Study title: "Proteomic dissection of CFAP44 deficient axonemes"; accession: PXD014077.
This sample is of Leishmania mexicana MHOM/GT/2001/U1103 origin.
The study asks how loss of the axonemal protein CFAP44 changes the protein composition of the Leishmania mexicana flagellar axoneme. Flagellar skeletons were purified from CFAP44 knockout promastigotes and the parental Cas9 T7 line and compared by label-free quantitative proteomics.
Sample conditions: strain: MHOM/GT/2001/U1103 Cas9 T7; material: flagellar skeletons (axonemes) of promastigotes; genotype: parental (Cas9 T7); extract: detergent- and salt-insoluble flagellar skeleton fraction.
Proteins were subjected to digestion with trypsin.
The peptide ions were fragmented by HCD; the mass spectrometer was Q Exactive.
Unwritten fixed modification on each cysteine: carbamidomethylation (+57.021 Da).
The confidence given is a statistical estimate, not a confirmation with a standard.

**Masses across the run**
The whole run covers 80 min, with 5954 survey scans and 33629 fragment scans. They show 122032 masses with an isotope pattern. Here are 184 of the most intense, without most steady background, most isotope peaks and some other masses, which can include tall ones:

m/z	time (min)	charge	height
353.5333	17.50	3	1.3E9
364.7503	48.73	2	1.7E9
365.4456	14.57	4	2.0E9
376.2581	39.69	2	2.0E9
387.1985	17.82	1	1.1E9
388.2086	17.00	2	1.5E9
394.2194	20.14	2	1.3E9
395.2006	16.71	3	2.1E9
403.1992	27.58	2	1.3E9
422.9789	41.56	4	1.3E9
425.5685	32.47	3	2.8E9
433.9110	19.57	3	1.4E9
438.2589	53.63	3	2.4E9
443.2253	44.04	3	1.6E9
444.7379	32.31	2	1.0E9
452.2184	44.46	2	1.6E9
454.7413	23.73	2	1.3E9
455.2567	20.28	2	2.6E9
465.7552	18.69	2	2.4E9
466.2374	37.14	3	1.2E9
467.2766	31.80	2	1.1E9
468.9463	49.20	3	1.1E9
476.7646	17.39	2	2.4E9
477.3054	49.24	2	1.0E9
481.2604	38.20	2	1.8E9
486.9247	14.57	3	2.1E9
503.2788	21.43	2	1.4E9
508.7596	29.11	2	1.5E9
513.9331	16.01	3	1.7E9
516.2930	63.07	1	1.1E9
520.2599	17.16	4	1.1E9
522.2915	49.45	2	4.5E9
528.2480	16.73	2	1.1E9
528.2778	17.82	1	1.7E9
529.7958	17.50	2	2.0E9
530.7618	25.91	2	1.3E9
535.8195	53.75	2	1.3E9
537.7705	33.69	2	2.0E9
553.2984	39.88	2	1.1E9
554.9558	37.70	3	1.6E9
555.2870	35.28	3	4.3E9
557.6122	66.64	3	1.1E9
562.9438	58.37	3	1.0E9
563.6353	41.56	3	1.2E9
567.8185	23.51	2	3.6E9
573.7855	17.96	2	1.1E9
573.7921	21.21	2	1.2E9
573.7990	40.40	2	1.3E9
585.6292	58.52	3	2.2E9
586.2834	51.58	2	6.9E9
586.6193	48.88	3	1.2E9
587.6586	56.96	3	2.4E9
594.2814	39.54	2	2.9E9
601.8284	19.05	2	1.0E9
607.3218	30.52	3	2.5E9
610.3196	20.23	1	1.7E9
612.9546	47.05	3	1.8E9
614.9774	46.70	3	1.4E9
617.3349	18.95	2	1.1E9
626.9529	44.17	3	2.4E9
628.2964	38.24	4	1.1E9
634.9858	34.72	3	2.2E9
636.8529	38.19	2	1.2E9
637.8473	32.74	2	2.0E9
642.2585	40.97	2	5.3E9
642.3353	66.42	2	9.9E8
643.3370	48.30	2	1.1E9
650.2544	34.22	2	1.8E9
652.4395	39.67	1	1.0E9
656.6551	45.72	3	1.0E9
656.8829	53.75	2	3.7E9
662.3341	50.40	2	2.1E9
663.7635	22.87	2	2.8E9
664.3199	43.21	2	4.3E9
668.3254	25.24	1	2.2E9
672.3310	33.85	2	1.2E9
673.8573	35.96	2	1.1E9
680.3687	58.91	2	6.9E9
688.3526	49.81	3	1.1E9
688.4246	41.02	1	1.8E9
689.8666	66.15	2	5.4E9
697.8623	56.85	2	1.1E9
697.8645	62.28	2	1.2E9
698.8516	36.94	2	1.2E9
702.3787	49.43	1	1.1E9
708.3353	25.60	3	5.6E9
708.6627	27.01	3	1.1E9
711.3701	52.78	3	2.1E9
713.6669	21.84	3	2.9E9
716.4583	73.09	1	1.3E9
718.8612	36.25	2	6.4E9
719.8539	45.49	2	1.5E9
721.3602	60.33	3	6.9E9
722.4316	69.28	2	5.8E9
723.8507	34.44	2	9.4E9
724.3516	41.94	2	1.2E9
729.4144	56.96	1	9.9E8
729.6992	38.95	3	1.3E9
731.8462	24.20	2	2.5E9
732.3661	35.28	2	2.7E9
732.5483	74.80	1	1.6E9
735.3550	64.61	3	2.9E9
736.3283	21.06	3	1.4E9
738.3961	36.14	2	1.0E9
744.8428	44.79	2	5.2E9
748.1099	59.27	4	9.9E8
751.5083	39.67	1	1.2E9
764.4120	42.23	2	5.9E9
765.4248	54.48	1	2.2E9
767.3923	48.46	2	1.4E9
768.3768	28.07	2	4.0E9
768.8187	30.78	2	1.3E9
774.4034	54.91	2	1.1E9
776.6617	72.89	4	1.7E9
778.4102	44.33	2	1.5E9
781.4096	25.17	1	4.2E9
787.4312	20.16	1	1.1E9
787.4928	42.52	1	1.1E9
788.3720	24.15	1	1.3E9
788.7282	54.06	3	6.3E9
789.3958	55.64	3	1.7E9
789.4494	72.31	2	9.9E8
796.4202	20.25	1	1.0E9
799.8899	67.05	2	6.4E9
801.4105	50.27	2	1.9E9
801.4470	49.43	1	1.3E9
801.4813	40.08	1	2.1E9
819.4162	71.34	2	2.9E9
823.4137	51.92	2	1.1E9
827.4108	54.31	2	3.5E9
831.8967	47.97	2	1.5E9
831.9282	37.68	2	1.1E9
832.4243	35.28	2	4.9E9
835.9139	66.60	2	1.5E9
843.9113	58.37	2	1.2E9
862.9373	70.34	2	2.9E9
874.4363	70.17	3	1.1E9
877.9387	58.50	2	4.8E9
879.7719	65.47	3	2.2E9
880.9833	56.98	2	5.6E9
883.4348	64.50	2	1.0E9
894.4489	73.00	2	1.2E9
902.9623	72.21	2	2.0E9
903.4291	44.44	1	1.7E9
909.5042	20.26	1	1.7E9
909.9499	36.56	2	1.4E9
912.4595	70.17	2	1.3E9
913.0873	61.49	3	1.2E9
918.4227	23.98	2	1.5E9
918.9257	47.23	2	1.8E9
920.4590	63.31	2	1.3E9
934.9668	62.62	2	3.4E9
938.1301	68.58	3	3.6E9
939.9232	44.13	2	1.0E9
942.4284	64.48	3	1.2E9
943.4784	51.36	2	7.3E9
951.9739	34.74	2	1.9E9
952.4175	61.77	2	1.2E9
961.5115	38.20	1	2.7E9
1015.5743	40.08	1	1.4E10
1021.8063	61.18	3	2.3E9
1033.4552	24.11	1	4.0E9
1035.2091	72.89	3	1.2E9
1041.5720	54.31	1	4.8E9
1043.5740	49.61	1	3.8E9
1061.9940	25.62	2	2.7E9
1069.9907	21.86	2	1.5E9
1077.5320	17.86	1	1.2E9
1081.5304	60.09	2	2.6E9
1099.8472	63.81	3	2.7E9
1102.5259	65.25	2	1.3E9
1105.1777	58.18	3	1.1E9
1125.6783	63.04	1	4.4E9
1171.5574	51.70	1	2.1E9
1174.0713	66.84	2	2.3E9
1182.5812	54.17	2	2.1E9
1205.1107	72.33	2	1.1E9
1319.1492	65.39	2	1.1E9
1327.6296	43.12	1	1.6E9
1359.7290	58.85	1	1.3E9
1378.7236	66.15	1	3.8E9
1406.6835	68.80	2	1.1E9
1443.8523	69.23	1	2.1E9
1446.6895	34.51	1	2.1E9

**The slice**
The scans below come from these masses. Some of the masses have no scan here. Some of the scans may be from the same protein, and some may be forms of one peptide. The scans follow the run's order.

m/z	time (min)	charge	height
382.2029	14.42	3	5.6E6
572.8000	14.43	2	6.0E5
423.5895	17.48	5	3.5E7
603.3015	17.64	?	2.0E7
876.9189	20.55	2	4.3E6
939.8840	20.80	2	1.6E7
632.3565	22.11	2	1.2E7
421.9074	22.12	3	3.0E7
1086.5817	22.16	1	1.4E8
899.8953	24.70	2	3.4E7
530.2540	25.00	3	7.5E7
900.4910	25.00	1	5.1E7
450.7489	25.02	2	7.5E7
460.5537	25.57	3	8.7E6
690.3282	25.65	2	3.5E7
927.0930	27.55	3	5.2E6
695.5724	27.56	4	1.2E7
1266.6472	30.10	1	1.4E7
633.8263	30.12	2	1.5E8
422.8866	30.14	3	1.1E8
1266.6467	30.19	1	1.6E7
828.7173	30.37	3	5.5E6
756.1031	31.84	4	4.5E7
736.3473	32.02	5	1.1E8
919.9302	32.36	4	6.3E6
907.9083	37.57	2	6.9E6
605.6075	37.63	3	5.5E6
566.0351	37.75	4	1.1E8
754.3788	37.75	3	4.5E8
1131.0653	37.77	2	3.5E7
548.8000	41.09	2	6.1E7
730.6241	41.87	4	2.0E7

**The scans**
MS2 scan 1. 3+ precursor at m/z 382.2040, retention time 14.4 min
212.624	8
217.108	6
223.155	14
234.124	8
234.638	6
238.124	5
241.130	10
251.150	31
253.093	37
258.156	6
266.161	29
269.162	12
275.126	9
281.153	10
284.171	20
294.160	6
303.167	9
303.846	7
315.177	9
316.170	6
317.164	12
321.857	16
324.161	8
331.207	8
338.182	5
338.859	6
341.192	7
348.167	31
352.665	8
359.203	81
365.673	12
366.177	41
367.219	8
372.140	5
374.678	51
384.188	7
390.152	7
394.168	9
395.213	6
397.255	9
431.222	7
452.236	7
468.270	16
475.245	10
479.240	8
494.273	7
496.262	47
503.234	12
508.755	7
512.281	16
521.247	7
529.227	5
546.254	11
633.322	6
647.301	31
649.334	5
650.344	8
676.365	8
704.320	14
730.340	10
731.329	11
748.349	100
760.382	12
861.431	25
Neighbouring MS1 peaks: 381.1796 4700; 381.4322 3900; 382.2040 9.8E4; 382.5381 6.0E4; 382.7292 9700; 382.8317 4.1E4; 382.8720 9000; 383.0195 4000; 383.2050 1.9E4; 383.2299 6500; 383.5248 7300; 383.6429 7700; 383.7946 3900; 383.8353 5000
Annotated peaks:
* 284.171 = y2
* 397.255 = y3
* 512.281 = y4
* 359.203 = b3
* 496.262 = b4
* 633.322 = b5
* 317.164 = b5++
* 748.349 = b6
* 374.678 = b6++
* 861.431 = b7
* 431.222 = b7++
* 266.161 = y2-H2O
* 494.273 = y4-H2O
* 316.170 = y5-H2O++
* 341.192 = b3-H2O
* 479.240 = b4-NH3
* 730.340 = b6-H2O
* 365.673 = b6-H2O++
* 331.207 = a3
* 468.270 = a4
* 223.155 = int LH-CO
* 251.150 = int LH
* 253.093 = int HD
* 258.156 = int TR
* 275.126 = int HH
* 366.177 = int HDL
* 390.152 = int HHD
* 395.213 = int TRH
* 503.234 = int HHDL
* 546.254 = int RHHD
Proposed peptides:
1) TTRHHDLHK 0.99
Protein: Uncharacterized protein (LMXM_04_0050, E9AJY9)

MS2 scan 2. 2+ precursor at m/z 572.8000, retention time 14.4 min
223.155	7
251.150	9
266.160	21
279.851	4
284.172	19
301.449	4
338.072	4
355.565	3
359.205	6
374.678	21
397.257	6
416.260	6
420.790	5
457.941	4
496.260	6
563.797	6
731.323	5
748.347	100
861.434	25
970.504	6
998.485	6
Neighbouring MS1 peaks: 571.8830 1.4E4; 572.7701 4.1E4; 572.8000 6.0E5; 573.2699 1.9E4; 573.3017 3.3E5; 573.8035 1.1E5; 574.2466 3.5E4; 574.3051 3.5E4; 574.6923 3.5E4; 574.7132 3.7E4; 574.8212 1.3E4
The same neutral mass as scan 1, at another charge and at about the same time. The peaks in common include that scan's b3, b4, b6, b6++, b7, y2 and y3.
Annotated peaks:
* 284.172 = y2
* 397.257 = y3
* 359.205 = b3
* 496.260 = b4
* 748.347 = b6
* 374.678 = b6++
* 861.434 = b7
* 998.485 = b8
* 266.160 = y2-H2O
* 731.323 = b6-NH3
* 563.797 = p-H2O++
* 223.155 = int LH-CO
* 251.150 = int LH
Proposed peptides:
1) TTRHHDLHK 0.99
Protein: Uncharacterized protein (LMXM_04_0050, E9AJY9)

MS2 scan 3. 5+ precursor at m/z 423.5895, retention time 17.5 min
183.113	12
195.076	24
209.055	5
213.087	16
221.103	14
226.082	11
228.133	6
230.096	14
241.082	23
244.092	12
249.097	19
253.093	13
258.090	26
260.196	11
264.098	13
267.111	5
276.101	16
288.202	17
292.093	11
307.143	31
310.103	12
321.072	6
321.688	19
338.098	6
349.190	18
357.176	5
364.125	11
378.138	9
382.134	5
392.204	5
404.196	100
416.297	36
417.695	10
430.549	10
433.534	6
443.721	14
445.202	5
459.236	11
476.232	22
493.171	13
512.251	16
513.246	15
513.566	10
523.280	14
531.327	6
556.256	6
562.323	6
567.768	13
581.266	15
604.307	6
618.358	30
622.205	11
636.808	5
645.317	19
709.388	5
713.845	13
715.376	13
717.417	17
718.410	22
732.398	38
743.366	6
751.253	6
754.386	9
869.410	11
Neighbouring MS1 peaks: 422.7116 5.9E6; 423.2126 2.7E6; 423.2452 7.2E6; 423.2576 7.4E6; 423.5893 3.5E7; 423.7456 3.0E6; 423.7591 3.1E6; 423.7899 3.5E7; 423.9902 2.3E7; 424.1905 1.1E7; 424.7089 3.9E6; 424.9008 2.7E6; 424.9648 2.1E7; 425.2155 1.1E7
Annotated peaks:
* 307.143 = y2
* 404.196 = y3
* 523.280 = y8++
* 349.190 = y8+++
* 392.204 = y9+++
* 645.317 = y10++
* 430.549 = y10+++
* 713.845 = y11++
* 476.232 = y11+++
* 636.808 = y10-NH3++
* 364.125 = int EHD-H2O
* 382.134 = int EHD
Proposed peptides:
1) GNEEEEHDETRLRDPCK 0.80
2) none of these 0.20
Protein: Uncharacterized protein (LMXM_04_0050, E9AJY9), if the peptide is right

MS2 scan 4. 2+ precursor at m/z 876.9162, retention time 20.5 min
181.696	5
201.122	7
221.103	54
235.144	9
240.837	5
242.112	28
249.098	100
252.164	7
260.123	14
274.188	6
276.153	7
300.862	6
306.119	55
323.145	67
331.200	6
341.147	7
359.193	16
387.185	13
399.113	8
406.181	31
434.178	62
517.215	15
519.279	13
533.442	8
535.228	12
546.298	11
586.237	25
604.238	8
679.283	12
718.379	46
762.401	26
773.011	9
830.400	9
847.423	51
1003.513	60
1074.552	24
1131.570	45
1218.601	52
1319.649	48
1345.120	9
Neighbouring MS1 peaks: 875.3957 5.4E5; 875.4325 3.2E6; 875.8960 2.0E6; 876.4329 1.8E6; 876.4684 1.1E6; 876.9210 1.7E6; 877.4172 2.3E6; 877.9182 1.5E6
Annotated peaks:
* 274.188 = y2
* 718.379 = y7
* 847.423 = y8
* 1003.513 = y10
* 1074.552 = y11
* 1131.570 = y12
* 1218.601 = y13
* 1319.649 = y14
* 249.098 = b2
* 306.119 = b3
* 434.178 = b4
* 535.228 = b5
* 679.283 = b7
* 830.400 = y8-NH3
* 517.215 = b5-H2O
* 604.238 = b6-H2O
* 221.103 = a2
* 406.181 = a4
* 242.112 = int TSA-H2O
* 260.123 = int TSA
* 323.145 = int HGQ
* 387.185 = int VEGT
Proposed peptides:
1) [Gln->pyro-Glu]-QHGQTSGAGVEGTSAQVR 0.99
Protein: Uncharacterized protein (LMXM_33_2960, E9B585)

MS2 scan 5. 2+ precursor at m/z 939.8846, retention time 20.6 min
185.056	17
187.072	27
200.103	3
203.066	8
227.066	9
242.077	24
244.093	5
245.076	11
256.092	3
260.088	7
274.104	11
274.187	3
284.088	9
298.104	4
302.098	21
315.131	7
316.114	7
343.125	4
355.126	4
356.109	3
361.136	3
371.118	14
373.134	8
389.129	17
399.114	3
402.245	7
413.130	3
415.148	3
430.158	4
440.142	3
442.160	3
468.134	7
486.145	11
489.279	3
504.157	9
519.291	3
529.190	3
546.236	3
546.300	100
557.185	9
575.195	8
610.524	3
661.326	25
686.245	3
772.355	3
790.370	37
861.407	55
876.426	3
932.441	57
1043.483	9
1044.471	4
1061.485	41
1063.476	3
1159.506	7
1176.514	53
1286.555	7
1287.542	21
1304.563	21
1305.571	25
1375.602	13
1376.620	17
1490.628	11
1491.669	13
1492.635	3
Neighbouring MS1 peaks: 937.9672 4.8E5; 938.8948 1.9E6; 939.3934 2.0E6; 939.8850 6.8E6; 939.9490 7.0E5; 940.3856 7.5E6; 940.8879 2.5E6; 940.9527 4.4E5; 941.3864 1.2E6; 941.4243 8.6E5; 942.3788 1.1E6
Annotated peaks:
* 274.187 = y2
* 402.245 = y3
* 489.279 = y4
* 546.300 = y5
* 661.326 = y6
* 790.370 = y7
* 861.407 = y8
* 932.441 = y9
* 1061.485 = y10
* 1176.514 = y11
* 1304.563 = y12
* 1375.602 = y13
* 1490.628 = y14
* 203.066 = b2
* 260.088 = b3
* 389.129 = b4
* 504.157 = b5
* 575.195 = b6
* 772.355 = y7-H2O
* 1043.483 = y10-H2O
* 1044.471 = y10-NH3
* 1286.555 = y12-H2O
* 1287.542 = y12-NH3
* 185.056 = b2-H2O
* 242.077 = b3-H2O
* 371.118 = b4-H2O
* 486.145 = b5-H2O
* 557.185 = b6-H2O
* 361.136 = a4
* 187.072 = int GE
* 200.103 = int AQ
* 227.066 = int ED-H2O
* 244.093 = int QD
* 245.076 = int ED
* 256.092 = int SGE-H2O
* 274.104 = int SGE
* 284.088 = int GED-H2O
* 298.104 = int EDA-H2O
* 302.098 = int GED
* 315.131 = int DAQ
* 316.114 = int EDA
* 355.126 = int QDE-H2O
* 373.134 = int QDE
* 430.158 = int DAQD
* 1305.571 = y12 isotope
Proposed peptides:
1) DSGEDAQDEAAEDGSQVR 0.99
Protein: Uncharacterized protein (LMXM_04_0050, E9AJY9)

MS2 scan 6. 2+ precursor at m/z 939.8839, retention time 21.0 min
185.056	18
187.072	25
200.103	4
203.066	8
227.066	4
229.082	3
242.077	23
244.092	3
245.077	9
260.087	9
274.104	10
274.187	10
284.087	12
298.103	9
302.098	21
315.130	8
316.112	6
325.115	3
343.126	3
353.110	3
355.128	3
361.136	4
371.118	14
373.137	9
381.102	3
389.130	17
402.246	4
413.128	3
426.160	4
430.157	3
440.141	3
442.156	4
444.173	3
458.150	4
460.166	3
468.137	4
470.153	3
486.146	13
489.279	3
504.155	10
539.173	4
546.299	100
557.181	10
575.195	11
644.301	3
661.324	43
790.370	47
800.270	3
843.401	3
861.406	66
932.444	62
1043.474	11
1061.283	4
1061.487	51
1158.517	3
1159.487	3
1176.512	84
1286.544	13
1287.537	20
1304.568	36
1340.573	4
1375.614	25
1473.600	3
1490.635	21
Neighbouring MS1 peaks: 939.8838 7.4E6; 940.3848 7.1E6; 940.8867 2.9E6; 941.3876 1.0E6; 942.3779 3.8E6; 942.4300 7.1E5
The same precursor as scan 5 and at about the same time. The peaks in common include scan 5's y7, y8, y9, y10, y11, y12, y13 and y14.
Annotated peaks:
* 274.187 = y2
* 402.246 = y3
* 489.279 = y4
* 546.299 = y5
* 661.324 = y6
* 790.370 = y7
* 861.406 = y8
* 932.444 = y9
* 1061.487 = y10
* 1176.512 = y11
* 1304.568 = y12
* 1375.614 = y13
* 1490.635 = y14
* 203.066 = b2
* 260.087 = b3
* 389.130 = b4
* 504.155 = b5
* 575.195 = b6
* 644.301 = y6-NH3
* 843.401 = y8-H2O
* 1043.474 = y10-H2O
* 1159.487 = y11-NH3
* 1287.537 = y12-NH3
* 1473.600 = y14-NH3
* 185.056 = b2-H2O
* 242.077 = b3-H2O
* 371.118 = b4-H2O
* 486.146 = b5-H2O
* 557.181 = b6-H2O
* 800.270 = b8-H2O
* 361.136 = a4
* 187.072 = int GE
* 200.103 = int AQ
* 227.066 = int ED-H2O
* 244.092 = int QD
* 245.077 = int ED
* 274.104 = int SGE
* 284.087 = int GED-H2O
* 298.103 = int EDA-H2O
* 302.098 = int GED
* 315.130 = int DAQ
* 316.112 = int EDA
* 373.137 = int QDE
* 430.157 = int DAQD
* 444.173 = int EDAQ
Proposed peptides:
1) DSGEDAQDEAAEDGSQVR 0.99
Protein: Uncharacterized protein (LMXM_04_0050, E9AJY9)

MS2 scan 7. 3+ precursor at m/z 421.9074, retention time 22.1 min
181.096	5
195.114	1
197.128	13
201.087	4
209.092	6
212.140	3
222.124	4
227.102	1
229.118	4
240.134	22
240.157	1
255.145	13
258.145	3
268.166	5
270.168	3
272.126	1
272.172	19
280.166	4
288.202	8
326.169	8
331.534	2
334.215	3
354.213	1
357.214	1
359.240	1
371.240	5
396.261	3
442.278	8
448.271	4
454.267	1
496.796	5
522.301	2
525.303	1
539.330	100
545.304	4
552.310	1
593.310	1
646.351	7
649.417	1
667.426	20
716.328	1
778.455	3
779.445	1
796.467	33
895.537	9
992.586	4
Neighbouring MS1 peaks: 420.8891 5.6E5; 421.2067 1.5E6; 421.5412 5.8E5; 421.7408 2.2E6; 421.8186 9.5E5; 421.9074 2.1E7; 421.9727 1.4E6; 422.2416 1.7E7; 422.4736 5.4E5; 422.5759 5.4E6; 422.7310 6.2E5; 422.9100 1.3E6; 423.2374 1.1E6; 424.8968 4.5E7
Annotated peaks:
* 272.172 = y2
* 371.240 = y3
* 442.278 = y4
* 539.330 = y5
* 270.168 = y5++
* 667.426 = y6
* 334.215 = y6++
* 796.467 = y7
* 895.537 = y8
* 448.271 = y8++
* 992.586 = y9
* 496.796 = y9++
* 331.534 = y9+++
* 272.126 = b3
* 545.304 = b11++
* 255.145 = y2-NH3
* 354.213 = y3-NH3
* 522.301 = y5-NH3
* 778.455 = y7-H2O
* 779.445 = y7-NH3
* 552.310 = y10-H2O++
* 197.128 = int PV
* 201.087 = int AE
* 209.092 = int EP-H2O
* 227.102 = int EP
* 229.118 = int VE
* 240.134 = int EK-H2O
* 258.145 = int EK
* 268.166 = int PAV
* 326.169 = int EPV
* 357.214 = int VEK
* 396.261 = int KPAV
* 454.267 = int PVEK
Proposed peptides:
1) AAEPVEKPAVPR 0.99
Protein: Uncharacterized protein (LMXM_04_0050, E9AJY9)

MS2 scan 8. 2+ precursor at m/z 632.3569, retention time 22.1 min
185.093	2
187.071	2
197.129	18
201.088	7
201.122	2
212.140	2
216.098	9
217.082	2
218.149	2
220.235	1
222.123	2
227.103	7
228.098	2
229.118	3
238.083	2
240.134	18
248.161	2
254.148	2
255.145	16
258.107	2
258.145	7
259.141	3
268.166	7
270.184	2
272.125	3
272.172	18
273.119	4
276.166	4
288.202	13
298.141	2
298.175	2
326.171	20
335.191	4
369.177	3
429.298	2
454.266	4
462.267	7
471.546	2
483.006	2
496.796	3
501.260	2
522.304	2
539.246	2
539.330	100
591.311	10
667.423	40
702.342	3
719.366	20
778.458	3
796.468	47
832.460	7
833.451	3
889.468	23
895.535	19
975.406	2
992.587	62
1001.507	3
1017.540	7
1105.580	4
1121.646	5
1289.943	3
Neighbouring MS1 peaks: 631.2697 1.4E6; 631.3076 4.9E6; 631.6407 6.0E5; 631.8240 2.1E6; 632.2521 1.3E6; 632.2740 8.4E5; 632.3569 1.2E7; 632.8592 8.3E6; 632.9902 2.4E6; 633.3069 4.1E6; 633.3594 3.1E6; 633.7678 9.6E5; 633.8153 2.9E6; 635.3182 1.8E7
The same neutral mass as scan 7, in a different charge state and at about the same time. Shared peaks include that scan's b3, y2, y5, y6, y7, y8, y9 and y9++.
Annotated peaks:
* 272.172 = y2
* 539.330 = y5
* 667.423 = y6
* 796.468 = y7
* 895.535 = y8
* 992.587 = y9
* 496.796 = y9++
* 272.125 = b3
* 369.177 = b4
* 255.145 = y2-NH3
* 522.304 = y5-NH3
* 778.458 = y7-H2O
* 197.129 = int PV
* 201.088 = int AE
* 201.122 = int VE-CO
* 227.103 = int EP
* 229.118 = int VE
* 240.134 = int EK-H2O
* 258.145 = int EK
* 268.166 = int PAV
* 298.141 = int AEP
* 326.171 = int EPV
* 454.266 = int PVEK
Proposed peptides:
1) AAEPVEKPAVPR 0.99
Protein: Uncharacterized protein (LMXM_04_0050, E9AJY9)

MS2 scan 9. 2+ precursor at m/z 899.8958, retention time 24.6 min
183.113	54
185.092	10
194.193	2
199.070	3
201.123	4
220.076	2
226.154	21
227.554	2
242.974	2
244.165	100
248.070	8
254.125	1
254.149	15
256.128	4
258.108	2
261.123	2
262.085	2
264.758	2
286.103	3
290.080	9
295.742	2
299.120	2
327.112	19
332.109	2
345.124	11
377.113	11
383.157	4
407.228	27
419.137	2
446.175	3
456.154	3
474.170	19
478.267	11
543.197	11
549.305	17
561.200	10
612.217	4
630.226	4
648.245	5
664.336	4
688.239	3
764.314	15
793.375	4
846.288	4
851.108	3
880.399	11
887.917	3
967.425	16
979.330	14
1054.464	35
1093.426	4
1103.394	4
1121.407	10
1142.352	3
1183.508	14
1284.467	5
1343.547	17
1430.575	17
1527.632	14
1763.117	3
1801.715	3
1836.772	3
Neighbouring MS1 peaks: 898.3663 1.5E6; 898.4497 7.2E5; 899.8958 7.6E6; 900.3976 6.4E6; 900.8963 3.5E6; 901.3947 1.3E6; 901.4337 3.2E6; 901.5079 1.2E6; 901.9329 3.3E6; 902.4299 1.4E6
Annotated peaks:
* 244.165 = y2
* 407.228 = y3
* 478.267 = y4
* 549.305 = y5
* 664.336 = y6
* 793.375 = y7
* 880.399 = y8
* 967.425 = y9
* 1054.464 = y10
* 1183.508 = y11
* 1343.547 = y12
* 1430.575 = y13
* 1527.632 = y14
* 764.314 = y14++
* 201.123 = b2
* 226.154 = y2-H2O
* 183.113 = b2-H2O
* 254.149 = b3-H2O
* 185.092 = int PS
* 220.076 = int SC-CO
* 248.070 = int SC
* 256.128 = int APS
* 258.108 = int DAA
* 261.123 = int YP
* 262.085 = int CE-CO
* 290.080 = int CE
* 327.112 = int PSC-H2O
* 332.109 = int SED
* 345.124 = int PSC
* 377.113 = int SCE
* 561.200 = int PSCES
Proposed peptides:
1) VTAPSCESSSEDAAYPK 0.99
Protein: Uncharacterized protein (LMXM_04_0050, E9AJY9)

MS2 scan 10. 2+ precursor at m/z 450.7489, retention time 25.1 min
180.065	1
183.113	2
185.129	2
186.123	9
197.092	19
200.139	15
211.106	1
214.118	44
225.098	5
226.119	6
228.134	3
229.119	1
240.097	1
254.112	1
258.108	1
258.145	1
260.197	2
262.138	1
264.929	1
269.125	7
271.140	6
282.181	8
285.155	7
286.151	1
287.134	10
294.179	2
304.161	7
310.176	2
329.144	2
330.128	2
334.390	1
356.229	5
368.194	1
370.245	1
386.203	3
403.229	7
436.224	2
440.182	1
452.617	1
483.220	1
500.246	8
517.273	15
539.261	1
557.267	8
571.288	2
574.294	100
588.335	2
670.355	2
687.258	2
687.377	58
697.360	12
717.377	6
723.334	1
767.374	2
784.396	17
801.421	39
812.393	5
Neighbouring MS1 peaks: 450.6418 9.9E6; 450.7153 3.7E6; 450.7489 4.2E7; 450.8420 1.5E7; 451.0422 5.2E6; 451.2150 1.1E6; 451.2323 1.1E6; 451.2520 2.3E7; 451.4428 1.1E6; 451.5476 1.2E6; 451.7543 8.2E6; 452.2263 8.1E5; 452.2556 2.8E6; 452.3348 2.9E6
Annotated peaks:
* 304.161 = y2
* 403.229 = y3
* 517.273 = y4
* 574.294 = y5
* 687.377 = y6
* 801.421 = y7
* 214.118 = b2
* 286.151 = y2-H2O
* 287.134 = y2-NH3
* 386.203 = y3-NH3
* 500.246 = y4-NH3
* 557.267 = y5-NH3
* 670.355 = y6-NH3
* 784.396 = y7-NH3
* 197.092 = b2-NH3
* 310.176 = b3-NH3
* 186.123 = a2
* 200.139 = int NI-CO
* 211.106 = int VE-H2O
* 228.134 = int NI
* 229.119 = int VE
* 271.140 = int GNV
* 285.155 = int NIG
Proposed peptides:
1) VNIGNVER 0.99
Protein: Uncharacterized protein (LMXM_04_0050, E9AJY9)

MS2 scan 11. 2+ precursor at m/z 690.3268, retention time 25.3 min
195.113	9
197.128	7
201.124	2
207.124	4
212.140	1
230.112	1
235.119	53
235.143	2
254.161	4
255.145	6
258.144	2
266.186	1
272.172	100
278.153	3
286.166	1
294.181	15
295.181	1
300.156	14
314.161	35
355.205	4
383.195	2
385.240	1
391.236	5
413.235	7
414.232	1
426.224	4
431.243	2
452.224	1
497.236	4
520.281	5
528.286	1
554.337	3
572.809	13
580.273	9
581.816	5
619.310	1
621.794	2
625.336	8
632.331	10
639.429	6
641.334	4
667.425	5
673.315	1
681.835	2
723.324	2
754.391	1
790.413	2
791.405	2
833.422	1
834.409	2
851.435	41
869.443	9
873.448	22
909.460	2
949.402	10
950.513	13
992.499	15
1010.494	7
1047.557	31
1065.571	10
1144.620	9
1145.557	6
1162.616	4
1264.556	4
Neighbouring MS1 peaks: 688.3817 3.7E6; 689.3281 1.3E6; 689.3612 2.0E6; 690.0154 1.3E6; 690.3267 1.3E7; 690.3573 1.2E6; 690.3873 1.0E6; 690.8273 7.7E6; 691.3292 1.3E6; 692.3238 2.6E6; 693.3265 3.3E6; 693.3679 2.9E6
Annotated peaks:
* 272.172 = y2
* 723.324 = y6
* 949.402 = y8
* 1145.557 = y10
* 621.794 = y11++
* 235.119 = b2
* 431.243 = b4
* 528.286 = b5
* 254.161 = y2-H2O
* 255.145 = y2-NH3
* 355.205 = y3-H3PO4
* 625.336 = y6-H3PO4
* 754.391 = y7-H3PO4
* 851.435 = y8-H3PO4
* 426.224 = y8-H3PO4++
* 950.513 = y9-H3PO4
* 1047.557 = y10-H3PO4
* 1144.620 = y11-H3PO4
* 572.809 = y11-H3PO4++
* 314.161 = b3-H2O
* 413.235 = b4-H2O
* 909.460 = b9-H2O
* 1010.494 = b10-H3PO4
* 207.124 = a2
* 641.334 = p-H3PO4++
* 195.113 = int PP
* 197.128 = int PV
* 294.181 = int PPV
* 383.195 = int VPEG
* 391.236 = int PPVP
* 497.236 = int PEGVN
Proposed peptides:
1) HPPVPEGVNT[Phospho]PR 0.98
Protein: Uncharacterized protein (LMXM_04_0050, E9AJY9)

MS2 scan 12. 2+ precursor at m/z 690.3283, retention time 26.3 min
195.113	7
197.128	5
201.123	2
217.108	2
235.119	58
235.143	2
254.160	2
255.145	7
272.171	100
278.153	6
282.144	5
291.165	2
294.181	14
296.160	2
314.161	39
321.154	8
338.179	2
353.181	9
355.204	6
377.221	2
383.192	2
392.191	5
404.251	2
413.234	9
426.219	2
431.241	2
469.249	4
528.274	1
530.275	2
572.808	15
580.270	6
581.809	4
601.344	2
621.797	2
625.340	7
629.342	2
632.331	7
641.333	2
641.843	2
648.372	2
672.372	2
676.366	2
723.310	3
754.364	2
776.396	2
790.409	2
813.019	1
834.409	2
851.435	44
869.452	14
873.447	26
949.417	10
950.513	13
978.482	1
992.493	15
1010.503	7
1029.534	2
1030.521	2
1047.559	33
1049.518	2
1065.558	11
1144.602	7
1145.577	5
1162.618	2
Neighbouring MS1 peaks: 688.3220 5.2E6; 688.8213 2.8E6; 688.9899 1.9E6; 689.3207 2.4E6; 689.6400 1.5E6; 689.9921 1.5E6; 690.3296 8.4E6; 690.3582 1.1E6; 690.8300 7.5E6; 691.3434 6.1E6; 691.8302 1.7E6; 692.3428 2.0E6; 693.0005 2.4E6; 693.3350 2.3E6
Same precursor as scan 11. Shared peaks include scan 11's b2, b4, y2, y6, y8 and y11++.
Annotated peaks:
* 272.171 = y2
* 723.310 = y6
* 949.417 = y8
* 621.797 = y11++
* 235.119 = b2
* 431.241 = b4
* 254.160 = y2-H2O
* 255.145 = y2-NH3
* 355.204 = y3-H3PO4
* 469.249 = y4-H3PO4
* 625.340 = y6-H3PO4
* 851.435 = y8-H3PO4
* 426.219 = y8-H3PO4++
* 950.513 = y9-H3PO4
* 1047.559 = y10-H3PO4
* 1144.602 = y11-H3PO4
* 572.808 = y11-H3PO4++
* 217.108 = b2-H2O
* 314.161 = b3-H2O
* 413.234 = b4-H2O
* 1010.503 = b10-H3PO4
* 641.333 = p-H3PO4++
* 195.113 = int PP
* 197.128 = int PV
* 294.181 = int PPV
* 383.192 = int VPEG
Proposed peptides:
1) HPPVPEGVNT[Phospho]PR 0.99
Protein: Uncharacterized protein (LMXM_04_0050, E9AJY9)

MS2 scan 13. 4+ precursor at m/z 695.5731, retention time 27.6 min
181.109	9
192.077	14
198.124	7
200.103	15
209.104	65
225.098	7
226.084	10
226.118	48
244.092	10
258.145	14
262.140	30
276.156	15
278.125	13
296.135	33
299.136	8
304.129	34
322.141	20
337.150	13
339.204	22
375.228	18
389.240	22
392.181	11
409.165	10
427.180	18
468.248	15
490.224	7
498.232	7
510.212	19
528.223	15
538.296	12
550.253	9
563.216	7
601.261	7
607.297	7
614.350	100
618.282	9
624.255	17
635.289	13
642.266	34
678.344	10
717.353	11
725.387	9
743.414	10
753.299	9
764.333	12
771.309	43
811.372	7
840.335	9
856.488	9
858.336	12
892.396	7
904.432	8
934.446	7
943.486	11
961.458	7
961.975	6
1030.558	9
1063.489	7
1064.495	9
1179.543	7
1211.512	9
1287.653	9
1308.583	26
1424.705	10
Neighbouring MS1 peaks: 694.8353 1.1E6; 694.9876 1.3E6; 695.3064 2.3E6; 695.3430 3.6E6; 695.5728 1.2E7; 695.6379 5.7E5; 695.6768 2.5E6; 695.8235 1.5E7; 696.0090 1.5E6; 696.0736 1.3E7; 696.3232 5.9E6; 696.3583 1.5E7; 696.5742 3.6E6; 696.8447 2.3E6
Annotated peaks:
* 276.156 = y2
* 389.240 = y3
* 614.350 = y5
* 856.488 = y7
* 1287.653 = y11
* 1424.705 = y12
* 961.458 = y17++
* 209.104 = b2
* 296.135 = b3
* 427.180 = b4
* 528.223 = b5
* 642.266 = b6
* 771.309 = b7
* 858.336 = b8
* 258.145 = y2-H2O
* 725.387 = y6-H2O
* 904.432 = y16-NH3++
* 278.125 = b3-H2O
* 409.165 = b4-H2O
* 510.212 = b5-H2O
* 624.255 = b6-H2O
* 753.299 = b7-H2O
* 840.335 = b8-H2O
* 1308.583 = b24-NH3++
* 181.109 = a2
* 198.124 = int PQ-CO
* 200.103 = int QA
* 225.098 = int HS
* 226.084 = int NE-H2O
* 226.118 = int PQ
* 244.092 = int NE
* 299.136 = int PSN
* 339.204 = int PQL
* 468.248 = int LEPQ
* 498.232 = int PSNQA
* 635.289 = int PSNQAH
Proposed peptides:
1) AHSMTNESPSNQAHEQSSLEPQLEK 0.99
Protein: Uncharacterized protein (LMXM_04_0050, E9AJY9)

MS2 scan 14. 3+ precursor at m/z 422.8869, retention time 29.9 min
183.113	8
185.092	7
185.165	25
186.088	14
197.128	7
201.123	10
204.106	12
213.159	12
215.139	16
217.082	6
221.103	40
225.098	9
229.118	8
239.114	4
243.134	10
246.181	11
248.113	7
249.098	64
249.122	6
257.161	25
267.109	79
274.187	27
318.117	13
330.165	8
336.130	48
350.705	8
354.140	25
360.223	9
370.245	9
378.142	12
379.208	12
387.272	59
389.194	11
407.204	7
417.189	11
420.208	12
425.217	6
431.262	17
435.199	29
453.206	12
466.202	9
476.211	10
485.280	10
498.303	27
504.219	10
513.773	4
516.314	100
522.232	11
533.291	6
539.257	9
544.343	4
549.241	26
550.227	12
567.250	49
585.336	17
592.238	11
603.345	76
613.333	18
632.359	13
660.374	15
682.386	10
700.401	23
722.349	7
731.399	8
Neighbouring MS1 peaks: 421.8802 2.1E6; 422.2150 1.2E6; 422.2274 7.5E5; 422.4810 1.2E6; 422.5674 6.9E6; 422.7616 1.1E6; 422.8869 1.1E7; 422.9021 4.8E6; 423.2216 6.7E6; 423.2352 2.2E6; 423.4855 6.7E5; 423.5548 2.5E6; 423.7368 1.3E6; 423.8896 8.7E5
Annotated peaks:
* 274.187 = y2
* 387.272 = y3
* 516.314 = y4
* 603.345 = y5
* 700.401 = y6
* 350.705 = y6++
* 267.109 = b2
* 354.140 = b3
* 453.206 = b4
* 567.250 = b5
* 257.161 = y2-NH3
* 370.245 = y3-NH3
* 498.303 = y4-H2O
* 585.336 = y5-H2O
* 682.386 = y6-H2O
* 249.098 = b2-H2O
* 336.130 = b3-H2O
* 435.199 = b4-H2O
* 549.241 = b5-H2O
* 550.227 = b5-NH3
* 239.114 = a2
* 425.217 = a4
* 539.257 = a5
* 185.092 = int PS
* 185.165 = int LV-CO
* 213.159 = int LV
* 215.139 = int EL-CO
* 217.082 = int SE
* 225.098 = int HS
* 243.134 = int EL
* 330.165 = int SEL
Proposed peptides:
1) EHSVNPSELVR 0.99
Protein: Uncharacterized protein (LMXM_04_0050, E9AJY9)
Likely interfering peptide: LQHEVDLANVK [z=3] - y2 246.181, y3 360.223, b3 379.208, y4 431.262, y5 544.343, b6 722.349

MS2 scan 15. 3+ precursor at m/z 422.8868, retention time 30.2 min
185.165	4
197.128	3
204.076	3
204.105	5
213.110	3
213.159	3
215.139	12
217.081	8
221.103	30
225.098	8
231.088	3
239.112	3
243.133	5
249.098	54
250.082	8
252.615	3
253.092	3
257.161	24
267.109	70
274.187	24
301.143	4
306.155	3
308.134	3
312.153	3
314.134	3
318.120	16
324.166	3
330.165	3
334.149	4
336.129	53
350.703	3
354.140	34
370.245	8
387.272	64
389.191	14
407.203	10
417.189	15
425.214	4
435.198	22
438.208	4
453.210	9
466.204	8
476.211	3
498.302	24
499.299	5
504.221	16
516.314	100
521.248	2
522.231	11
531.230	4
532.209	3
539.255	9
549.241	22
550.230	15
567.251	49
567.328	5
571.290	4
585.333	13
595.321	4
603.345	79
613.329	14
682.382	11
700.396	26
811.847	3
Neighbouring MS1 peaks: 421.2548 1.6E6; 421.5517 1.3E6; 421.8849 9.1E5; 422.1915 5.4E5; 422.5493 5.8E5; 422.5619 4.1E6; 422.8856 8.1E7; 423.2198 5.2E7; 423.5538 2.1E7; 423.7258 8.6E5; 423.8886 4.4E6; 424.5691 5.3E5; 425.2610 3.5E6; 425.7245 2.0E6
Same precursor as scan 14 and at about the same time. Recurring here: scan 14's b4, b5, y2, y3, y4, y5, y6 and y6++.
Annotated peaks:
* 274.187 = y2
* 387.272 = y3
* 516.314 = y4
* 603.345 = y5
* 700.396 = y6
* 350.703 = y6++
* 267.109 = b2
* 354.140 = b3
* 453.210 = b4
* 567.251 = b5
* 257.161 = y2-NH3
* 370.245 = y3-NH3
* 498.302 = y4-H2O
* 585.333 = y5-H2O
* 682.382 = y6-H2O
* 249.098 = b2-H2O
* 336.129 = b3-H2O
* 435.198 = b4-H2O
* 549.241 = b5-H2O
* 550.230 = b5-NH3
* 239.112 = a2
* 425.214 = a4
* 539.255 = a5
* 185.165 = int LV-CO
* 213.159 = int LV
* 215.139 = int EL-CO
* 217.081 = int SE
* 225.098 = int HS
* 243.133 = int EL
* 306.155 = int HSV-H2O
* 312.153 = int SEL-H2O
* 314.134 = int PSE
* 324.166 = int HSV
* 330.165 = int SEL
* 438.208 = int HSVN
Proposed peptides:
1) EHSVNPSELVR 0.99
Protein: Uncharacterized protein (LMXM_04_0050, E9AJY9)

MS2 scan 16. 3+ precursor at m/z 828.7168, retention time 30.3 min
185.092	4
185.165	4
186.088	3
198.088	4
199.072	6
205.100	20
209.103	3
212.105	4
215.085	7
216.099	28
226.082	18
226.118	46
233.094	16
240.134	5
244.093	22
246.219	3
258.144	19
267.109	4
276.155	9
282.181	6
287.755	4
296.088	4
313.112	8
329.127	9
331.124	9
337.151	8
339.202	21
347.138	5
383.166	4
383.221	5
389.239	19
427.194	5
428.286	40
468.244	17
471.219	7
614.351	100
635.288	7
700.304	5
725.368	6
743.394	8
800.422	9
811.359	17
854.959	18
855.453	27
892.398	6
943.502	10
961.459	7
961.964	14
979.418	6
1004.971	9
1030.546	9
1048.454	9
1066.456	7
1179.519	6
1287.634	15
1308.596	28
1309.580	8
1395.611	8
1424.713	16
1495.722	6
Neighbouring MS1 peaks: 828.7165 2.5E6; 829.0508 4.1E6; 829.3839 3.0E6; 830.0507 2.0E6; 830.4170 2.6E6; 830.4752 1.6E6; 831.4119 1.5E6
Against scan 13, the neutral mass is about 295.13 Da lighter. Recurring here: that scan's y2, y3, y5, y11, y12 and y17++. Shifted by that mass: scan 13's b5 to 233.094 (b2 here), b6 to 347.138 (b3 here).
Annotated peaks:
* 276.155 = y2
* 389.239 = y3
* 614.351 = y5
* 743.394 = y6
* 943.502 = y8
* 1030.546 = y9
* 1287.634 = y11
* 1424.713 = y12
* 1495.722 = y13
* 961.459 = y17++
* 1004.971 = y18++
* 233.094 = b2
* 347.138 = b3
* 1048.454 = b19++
* 258.144 = y2-H2O
* 215.085 = b2-H2O
* 329.127 = b3-H2O
* 205.100 = a2
* 313.112 = int NES-H2O
* 331.124 = int NES
* 339.202 = int PQL
* 427.194 = int PSNQ
* 468.244 = int LEPQ
* 635.288 = int PSNQAH
* 961.964 = y17++ isotope
Proposed peptides:
1) MTNESPSNQAHEQSSLEPQLEK 0.99
Protein: Uncharacterized protein (LMXM_04_0050, E9AJY9)

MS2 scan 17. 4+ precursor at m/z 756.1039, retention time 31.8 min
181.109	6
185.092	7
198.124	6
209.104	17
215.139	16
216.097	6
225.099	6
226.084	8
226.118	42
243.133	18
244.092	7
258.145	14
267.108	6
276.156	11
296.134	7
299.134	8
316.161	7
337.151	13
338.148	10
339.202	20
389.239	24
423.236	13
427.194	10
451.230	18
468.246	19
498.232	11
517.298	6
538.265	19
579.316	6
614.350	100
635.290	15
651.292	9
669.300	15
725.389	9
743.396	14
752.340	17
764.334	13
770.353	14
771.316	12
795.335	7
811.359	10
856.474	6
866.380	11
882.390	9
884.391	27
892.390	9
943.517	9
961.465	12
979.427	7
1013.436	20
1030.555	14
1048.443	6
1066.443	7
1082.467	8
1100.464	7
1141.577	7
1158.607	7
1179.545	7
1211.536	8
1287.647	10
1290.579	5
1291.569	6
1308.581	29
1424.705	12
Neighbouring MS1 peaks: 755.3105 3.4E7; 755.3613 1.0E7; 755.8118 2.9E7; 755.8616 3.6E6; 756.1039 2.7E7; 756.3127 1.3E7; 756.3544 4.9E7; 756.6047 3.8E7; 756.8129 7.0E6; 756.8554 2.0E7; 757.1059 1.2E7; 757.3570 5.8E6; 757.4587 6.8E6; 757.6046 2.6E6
Compared with scan 13, the neutral mass is about 242.12 Da heavier. Recurring here: that scan's y2, y3, y5, y7, y11, y12 and y17++. Moved by the same mass: that scan's b2 to 451.230 (b4 here), b3 to 538.265 (b5 here), b4 to 669.300 (b6 here), b5 to 770.353 (b7 here), b6 to 884.391 (b8 here).
Annotated peaks:
* 276.156 = y2
* 389.239 = y3
* 517.298 = y4
* 614.350 = y5
* 743.396 = y6
* 856.474 = y7
* 943.517 = y8
* 1030.555 = y9
* 1158.607 = y10
* 1287.647 = y11
* 1424.705 = y12
* 961.465 = y17++
* 243.133 = b2
* 451.230 = b4
* 226.118 = b4++
* 538.265 = b5
* 669.300 = b6
* 770.353 = b7
* 884.391 = b8
* 1013.436 = b9
* 1100.464 = b10
* 258.145 = y2-H2O
* 725.389 = y6-H2O
* 1141.577 = y10-NH3
* 651.292 = b6-H2O
* 752.340 = b7-H2O
* 866.380 = b8-H2O
* 1082.467 = b10-H2O
* 1308.581 = b24-NH3++
* 215.139 = a2
* 423.236 = a4
* 181.109 = int AH-CO
* 185.092 = int SP
* 209.104 = int AH
* 216.097 = int TN
* 225.099 = int HS
* 226.084 = int NE-H2O
* 244.092 = int NE
* 267.108 = int HE
* 296.134 = int AHS
* 299.134 = int PSN
* 338.148 = int EAH
* 339.202 = int PQL
* 427.194 = int PSNQ
* 468.246 = int LEPQ
* 498.232 = int PSNQA
* 635.290 = int PSNQAH
Proposed peptides:
1) LEAHSMTNESPSNQAHEQSSLEPQLEK 0.99
Protein: Uncharacterized protein (LMXM_04_0050, E9AJY9)

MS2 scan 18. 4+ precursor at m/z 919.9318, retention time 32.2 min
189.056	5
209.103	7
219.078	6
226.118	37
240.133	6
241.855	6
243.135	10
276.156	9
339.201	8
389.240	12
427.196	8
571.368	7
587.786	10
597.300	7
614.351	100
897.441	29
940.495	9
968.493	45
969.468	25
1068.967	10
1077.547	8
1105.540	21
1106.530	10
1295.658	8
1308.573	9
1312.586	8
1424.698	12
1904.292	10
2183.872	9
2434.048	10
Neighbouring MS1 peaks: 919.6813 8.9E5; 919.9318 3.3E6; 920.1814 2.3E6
Annotated peaks:
* 276.156 = y2
* 389.240 = y3
* 614.351 = y5
* 1424.698 = y12
* 897.441 = b8
* 1105.540 = b10
* 587.786 = b11-H2O++
* 1077.547 = a10
* 209.103 = int AH
* 219.078 = int SM
* 226.118 = int PQ
* 243.135 = int LE
* 339.201 = int PQL
* 427.196 = int PSNQ
Proposed peptides:
1) EQGPSRLEAHSMTNESPSNQAHEQSSLEPQLEK selected as M+1 0.55
2) none of these 0.45
Protein: Uncharacterized protein (LMXM_04_0050, E9AJY9), if the peptide is right

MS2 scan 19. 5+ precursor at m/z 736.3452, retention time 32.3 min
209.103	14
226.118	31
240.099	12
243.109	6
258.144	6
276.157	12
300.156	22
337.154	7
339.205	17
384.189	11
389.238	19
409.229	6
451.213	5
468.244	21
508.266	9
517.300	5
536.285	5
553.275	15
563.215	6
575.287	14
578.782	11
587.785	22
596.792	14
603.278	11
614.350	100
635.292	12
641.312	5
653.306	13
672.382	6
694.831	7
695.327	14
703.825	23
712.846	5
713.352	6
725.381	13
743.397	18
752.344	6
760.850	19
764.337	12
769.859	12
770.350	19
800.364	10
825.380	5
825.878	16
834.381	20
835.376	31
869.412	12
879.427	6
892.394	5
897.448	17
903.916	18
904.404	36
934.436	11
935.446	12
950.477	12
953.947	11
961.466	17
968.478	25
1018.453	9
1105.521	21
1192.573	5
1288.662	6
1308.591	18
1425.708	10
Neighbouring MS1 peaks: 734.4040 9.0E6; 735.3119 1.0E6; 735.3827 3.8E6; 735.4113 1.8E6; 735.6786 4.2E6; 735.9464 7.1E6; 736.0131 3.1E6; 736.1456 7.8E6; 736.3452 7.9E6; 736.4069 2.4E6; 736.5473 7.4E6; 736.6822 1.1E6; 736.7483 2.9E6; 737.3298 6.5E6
Annotated peaks:
* 276.157 = y2
* 389.238 = y3
* 517.300 = y4
* 614.350 = y5
* 743.397 = y6
* 869.412 = y15++
* 961.466 = y17++
* 641.312 = y17+++
* 713.352 = y19+++
* 897.448 = b8
* 968.478 = b9
* 1105.521 = b10
* 553.275 = b10++
* 1192.573 = b11
* 596.792 = b11++
* 712.846 = b13++
* 769.859 = b14++
* 834.381 = b15++
* 258.144 = y2-H2O
* 725.381 = y6-H2O
* 240.099 = b2-H2O
* 879.427 = b8-H2O
* 950.477 = b9-H2O
* 587.785 = b11-H2O++
* 653.306 = b12-H2O++
* 703.825 = b13-H2O++
* 760.850 = b14-H2O++
* 825.380 = b15-H2O++
* 825.878 = b15-NH3++
* 1018.453 = b19-NH3++
* 209.103 = int AH
* 226.118 = int PQ
* 243.109 = int NQ
* 339.205 = int PQL
* 468.244 = int LEPQ
* 635.292 = int PSNQAH
Proposed peptides:
1) EQGPSRLEAHSMTNESPSNQAHEQSSLEPQLEK selected as M+2 0.80
2) EQGPSRLEAHSMTNESPSNQAHEQ[Deamidated]SSLEPQLEK selected as M+1 0.05
3) none of these 0.15
Deamidation and a 13C precursor both add about 1 Da.
Protein: Uncharacterized protein (LMXM_04_0050, E9AJY9)

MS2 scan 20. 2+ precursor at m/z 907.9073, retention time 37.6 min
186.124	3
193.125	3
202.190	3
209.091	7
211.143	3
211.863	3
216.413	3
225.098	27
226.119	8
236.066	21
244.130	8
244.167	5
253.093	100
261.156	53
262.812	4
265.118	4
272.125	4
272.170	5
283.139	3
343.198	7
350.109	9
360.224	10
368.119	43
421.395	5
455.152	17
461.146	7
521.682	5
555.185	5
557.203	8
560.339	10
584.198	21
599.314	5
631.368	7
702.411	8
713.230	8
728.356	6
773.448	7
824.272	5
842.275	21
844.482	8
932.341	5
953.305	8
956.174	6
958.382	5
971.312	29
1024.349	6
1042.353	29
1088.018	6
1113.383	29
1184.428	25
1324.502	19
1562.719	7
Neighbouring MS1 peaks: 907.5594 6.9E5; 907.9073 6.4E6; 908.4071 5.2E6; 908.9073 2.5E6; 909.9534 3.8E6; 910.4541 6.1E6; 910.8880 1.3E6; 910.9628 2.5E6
Annotated peaks:
* 261.156 = y2
* 360.224 = y3
* 560.339 = y5
* 631.368 = y6
* 702.411 = y7
* 773.448 = y8
* 844.482 = y9
* 1562.719 = y15
* 253.093 = b2
* 368.119 = b3
* 455.152 = b4
* 584.198 = b5
* 713.230 = b6
* 842.275 = b7
* 971.312 = b8
* 1042.353 = b9
* 521.682 = b9++
* 1113.383 = b10
* 557.203 = b10++
* 1184.428 = b11
* 244.130 = y2-NH3
* 343.198 = y3-NH3
* 350.109 = b3-H2O
* 824.272 = b7-H2O
* 953.305 = b8-H2O
* 1024.349 = b9-H2O
* 1324.502 = b13-H2O
* 225.098 = a2
* 272.125 = int EAA
* 461.146 = int DSEE
Proposed peptides:
1) DHDSEEEEAAAASLVNK 0.99
Protein: Uncharacterized protein (LMXM_04_0050, E9AJY9)

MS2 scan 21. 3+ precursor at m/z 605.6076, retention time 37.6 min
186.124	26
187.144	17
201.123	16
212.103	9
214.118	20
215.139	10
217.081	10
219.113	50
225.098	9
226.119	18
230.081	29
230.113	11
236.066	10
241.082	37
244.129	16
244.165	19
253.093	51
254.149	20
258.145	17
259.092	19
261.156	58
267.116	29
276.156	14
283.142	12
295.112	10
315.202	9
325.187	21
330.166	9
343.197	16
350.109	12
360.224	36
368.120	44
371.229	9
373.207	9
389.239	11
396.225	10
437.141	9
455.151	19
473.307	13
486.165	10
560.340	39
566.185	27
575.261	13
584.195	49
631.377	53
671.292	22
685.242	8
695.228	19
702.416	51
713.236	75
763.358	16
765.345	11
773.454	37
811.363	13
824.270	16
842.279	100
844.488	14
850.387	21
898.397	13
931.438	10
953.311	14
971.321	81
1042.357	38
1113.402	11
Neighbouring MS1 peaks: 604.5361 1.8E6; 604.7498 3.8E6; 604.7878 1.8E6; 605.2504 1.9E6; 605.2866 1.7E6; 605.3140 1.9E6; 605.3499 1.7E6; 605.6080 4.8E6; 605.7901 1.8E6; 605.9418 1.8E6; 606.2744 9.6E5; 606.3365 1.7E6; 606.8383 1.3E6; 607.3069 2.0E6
Same neutral mass as scan 20, at another charge and at about the same time. The peaks in common include that scan's b10, y2, y3, y5, y6, y7, y8 and y9.
Annotated peaks:
* 261.156 = y2
* 360.224 = y3
* 473.307 = y4
* 560.340 = y5
* 631.377 = y6
* 702.416 = y7
* 773.454 = y8
* 844.488 = y9
* 850.387 = y16++
* 253.093 = b2
* 368.120 = b3
* 455.151 = b4
* 584.195 = b5
* 713.236 = b6
* 842.279 = b7
* 971.321 = b8
* 486.165 = b8++
* 1042.357 = b9
* 1113.402 = b10
* 244.129 = y2-NH3
* 343.197 = y3-NH3
* 350.109 = b3-H2O
* 437.141 = b4-H2O
* 566.185 = b5-H2O
* 695.228 = b6-H2O
* 824.270 = b7-H2O
* 953.311 = b8-H2O
* 225.098 = a2
* 685.242 = a6
* 186.124 = int VN-CO
* 201.123 = int SL
* 212.103 = int AAS-H2O
* 214.118 = int VN
* 217.081 = int SE
* 230.113 = int AAS
* 241.082 = int EE-H2O
* 259.092 = int EE
* 371.229 = int ASLV
Proposed peptides:
1) DHDSEEEEAAAASLVNK 0.99
Protein: Uncharacterized protein (LMXM_04_0050, E9AJY9)

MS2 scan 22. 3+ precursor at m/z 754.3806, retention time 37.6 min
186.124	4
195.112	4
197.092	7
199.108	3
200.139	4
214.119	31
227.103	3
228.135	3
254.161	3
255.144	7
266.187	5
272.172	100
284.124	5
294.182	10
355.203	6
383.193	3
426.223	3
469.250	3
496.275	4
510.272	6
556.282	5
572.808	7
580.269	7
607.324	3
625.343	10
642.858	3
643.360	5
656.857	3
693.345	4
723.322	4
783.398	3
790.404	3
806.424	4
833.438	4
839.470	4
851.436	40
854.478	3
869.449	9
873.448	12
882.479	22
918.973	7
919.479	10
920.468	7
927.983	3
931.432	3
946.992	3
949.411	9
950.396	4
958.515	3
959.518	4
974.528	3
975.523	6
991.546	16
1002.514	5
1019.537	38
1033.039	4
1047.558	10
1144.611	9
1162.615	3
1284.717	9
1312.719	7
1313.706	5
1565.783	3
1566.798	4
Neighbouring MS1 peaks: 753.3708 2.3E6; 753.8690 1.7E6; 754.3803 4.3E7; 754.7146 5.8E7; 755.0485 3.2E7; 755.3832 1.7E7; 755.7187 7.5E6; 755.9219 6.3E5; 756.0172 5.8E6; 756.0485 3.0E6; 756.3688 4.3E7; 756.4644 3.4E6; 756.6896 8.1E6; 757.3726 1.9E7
Compared with scan 12, this peptide measures about 881.48 Da heavier. Recurring here: scan 12's y2, y6 and y8. Moved by the same mass: scan 12's b4 to 1312.719 (b12 here).
Annotated peaks:
* 272.172 = y2
* 723.322 = y6
* 949.411 = y8
* 214.119 = b2
* 882.479 = b8
* 1019.537 = b9
* 510.272 = b9++
* 607.324 = b11++
* 1312.719 = b12
* 656.857 = b12++
* 254.161 = y2-H2O
* 255.144 = y2-NH3
* 469.250 = y4-H3PO4
* 625.343 = y6-H3PO4
* 851.436 = y8-H3PO4
* 426.223 = y8-H3PO4++
* 1047.558 = y10-H3PO4
* 1144.611 = y11-H3PO4
* 572.808 = y11-H3PO4++
* 833.438 = y15-H3PO4++
* 918.973 = y17-H3PO4++
* 975.523 = y18-H3PO4++
* 197.092 = b2-NH3
* 1002.514 = b9-NH3
* 186.124 = a2
* 854.478 = a8
* 991.546 = a9
* 1284.717 = a12
* 195.112 = int PP
* 199.108 = int PE-CO
* 200.139 = int NI-CO
* 227.103 = int PE
* 228.135 = int NI
* 284.124 = int PEG
* 294.182 = int PPV
* 383.193 = int VPEG
* 919.479 = y17-H3PO4++ isotope
Proposed peptides:
1) VNIGNVERHPPVPEGVNT[Phospho]PR 0.98
Protein: Uncharacterized protein (LMXM_04_0050, E9AJY9)

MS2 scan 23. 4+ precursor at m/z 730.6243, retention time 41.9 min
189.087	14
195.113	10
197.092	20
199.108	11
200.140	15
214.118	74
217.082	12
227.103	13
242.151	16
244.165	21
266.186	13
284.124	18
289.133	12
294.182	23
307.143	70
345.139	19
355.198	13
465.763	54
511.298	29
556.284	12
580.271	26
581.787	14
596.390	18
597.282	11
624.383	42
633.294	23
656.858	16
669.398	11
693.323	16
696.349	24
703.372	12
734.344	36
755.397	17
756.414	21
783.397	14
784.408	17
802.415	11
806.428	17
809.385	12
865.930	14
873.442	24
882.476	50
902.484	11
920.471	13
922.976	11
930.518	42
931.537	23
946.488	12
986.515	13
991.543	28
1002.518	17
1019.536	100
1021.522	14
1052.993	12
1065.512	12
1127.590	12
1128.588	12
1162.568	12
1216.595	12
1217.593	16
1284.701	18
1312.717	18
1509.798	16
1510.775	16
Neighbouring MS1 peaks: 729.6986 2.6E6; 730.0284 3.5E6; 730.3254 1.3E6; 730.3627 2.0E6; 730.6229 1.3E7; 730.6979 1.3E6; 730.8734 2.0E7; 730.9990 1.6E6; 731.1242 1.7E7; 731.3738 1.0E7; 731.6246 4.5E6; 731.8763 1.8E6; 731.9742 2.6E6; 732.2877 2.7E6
Against scan 22, this peptide measures about 658.35 Da heavier. The peaks in common include that scan's b2, b8, b9, b12 and b12++. Shifted by that mass: scan 22's y2 to 930.518 (y8 here).
Annotated peaks:
* 307.143 = y2
* 930.518 = y8
* 465.763 = y8++
* 214.118 = b2
* 882.476 = b8
* 1019.536 = b9
* 1312.717 = b12
* 656.858 = b12++
* 289.133 = y2-H2O
* 1127.590 = y10-H3PO4
* 755.397 = y14-H3PO4++
* 197.092 = b2-NH3
* 1002.518 = b9-NH3
* 946.488 = b18-H3PO4++
* 991.543 = a9
* 284.124 = int PEG
* 294.182 = int PPV
* 511.298 = int PRSVA
* 624.383 = int PRSVAL
* 1128.588 = y10-H3PO4 isotope
Proposed peptides:
1) VNIGNVERHPPVPEGVNT[Phospho]PRSVALCK 0.85
2) none of these 0.15
Protein: Uncharacterized protein (LMXM_04_0050, E9AJY9)

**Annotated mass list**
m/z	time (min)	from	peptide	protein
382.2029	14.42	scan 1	TTRHHDLHK	Uncharacterized protein (E9AJY9)
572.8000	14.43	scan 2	TTRHHDLHK	Uncharacterized protein (E9AJY9)
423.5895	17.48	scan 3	GNEEEEHDETRLRDPCK (uncertain)	Uncharacterized protein (E9AJY9), if the peptide is right
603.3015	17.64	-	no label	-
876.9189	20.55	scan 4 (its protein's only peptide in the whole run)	[Gln->pyro-Glu]-QHGQTSGAGVEGTSAQVR	Uncharacterized protein (E9B585) (rests on one peptide)
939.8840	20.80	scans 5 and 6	DSGEDAQDEAAEDGSQVR	Uncharacterized protein (E9AJY9)
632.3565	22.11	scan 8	AAEPVEKPAVPR	Uncharacterized protein (E9AJY9)
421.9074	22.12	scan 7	AAEPVEKPAVPR	Uncharacterized protein (E9AJY9)
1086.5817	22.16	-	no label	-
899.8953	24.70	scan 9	VTAPSCESSSEDAAYPK	Uncharacterized protein (E9AJY9)
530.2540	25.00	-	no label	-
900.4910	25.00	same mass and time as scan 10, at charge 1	VNIGNVER	Uncharacterized protein (E9AJY9)
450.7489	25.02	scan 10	VNIGNVER	Uncharacterized protein (E9AJY9)
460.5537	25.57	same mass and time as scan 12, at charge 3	HPPVPEGVNT[Phospho]PR	Uncharacterized protein (E9AJY9)
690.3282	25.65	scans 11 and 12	HPPVPEGVNT[Phospho]PR	Uncharacterized protein (E9AJY9)
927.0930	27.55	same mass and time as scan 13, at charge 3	AHSMTNESPSNQAHEQSSLEPQLEK	Uncharacterized protein (E9AJY9)
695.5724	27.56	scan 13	AHSMTNESPSNQAHEQSSLEPQLEK	Uncharacterized protein (E9AJY9)
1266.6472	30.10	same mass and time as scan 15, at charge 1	EHSVNPSELVR	Uncharacterized protein (E9AJY9)
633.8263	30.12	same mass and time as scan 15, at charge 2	EHSVNPSELVR	Uncharacterized protein (E9AJY9)
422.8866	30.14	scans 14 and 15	EHSVNPSELVR	Uncharacterized protein (E9AJY9)
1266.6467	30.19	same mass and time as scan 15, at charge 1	EHSVNPSELVR	Uncharacterized protein (E9AJY9)
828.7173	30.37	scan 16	MTNESPSNQAHEQSSLEPQLEK	Uncharacterized protein (E9AJY9)
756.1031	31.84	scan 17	LEAHSMTNESPSNQAHEQSSLEPQLEK	Uncharacterized protein (E9AJY9)
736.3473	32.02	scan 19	EQGPSRLEAHSMTNESPSNQAHEQSSLEPQLEK selected as M+2 (uncertain)	Uncharacterized protein (E9AJY9)
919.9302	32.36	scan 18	EQGPSRLEAHSMTNESPSNQAHEQSSLEPQLEK selected as M+1 (uncertain)	Uncharacterized protein (E9AJY9), if the peptide is right
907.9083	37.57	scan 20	DHDSEEEEAAAASLVNK	Uncharacterized protein (E9AJY9)
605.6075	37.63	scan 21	DHDSEEEEAAAASLVNK	Uncharacterized protein (E9AJY9)
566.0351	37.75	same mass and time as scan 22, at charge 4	VNIGNVERHPPVPEGVNT[Phospho]PR	Uncharacterized protein (E9AJY9)
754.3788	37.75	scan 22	VNIGNVERHPPVPEGVNT[Phospho]PR	Uncharacterized protein (E9AJY9)
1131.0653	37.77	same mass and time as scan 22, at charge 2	VNIGNVERHPPVPEGVNT[Phospho]PR	Uncharacterized protein (E9AJY9)
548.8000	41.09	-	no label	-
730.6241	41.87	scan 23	VNIGNVERHPPVPEGVNT[Phospho]PRSVALCK	Uncharacterized protein (E9AJY9)

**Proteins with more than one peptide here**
- Scans 1, 2, 5, 6, 7, 8, 9, 10, 11, 12, 13, 14, 15, 16, 17, 19, 20, 21, 22 and 23: 14 peptides of Uncharacterized protein (LMXM_04_0050, E9AJY9). These scans cover residues 2-51, 80-114, 123-131, 146-157 and 165-201 of its 524 residues. Scans 3 and 18 may belong here too.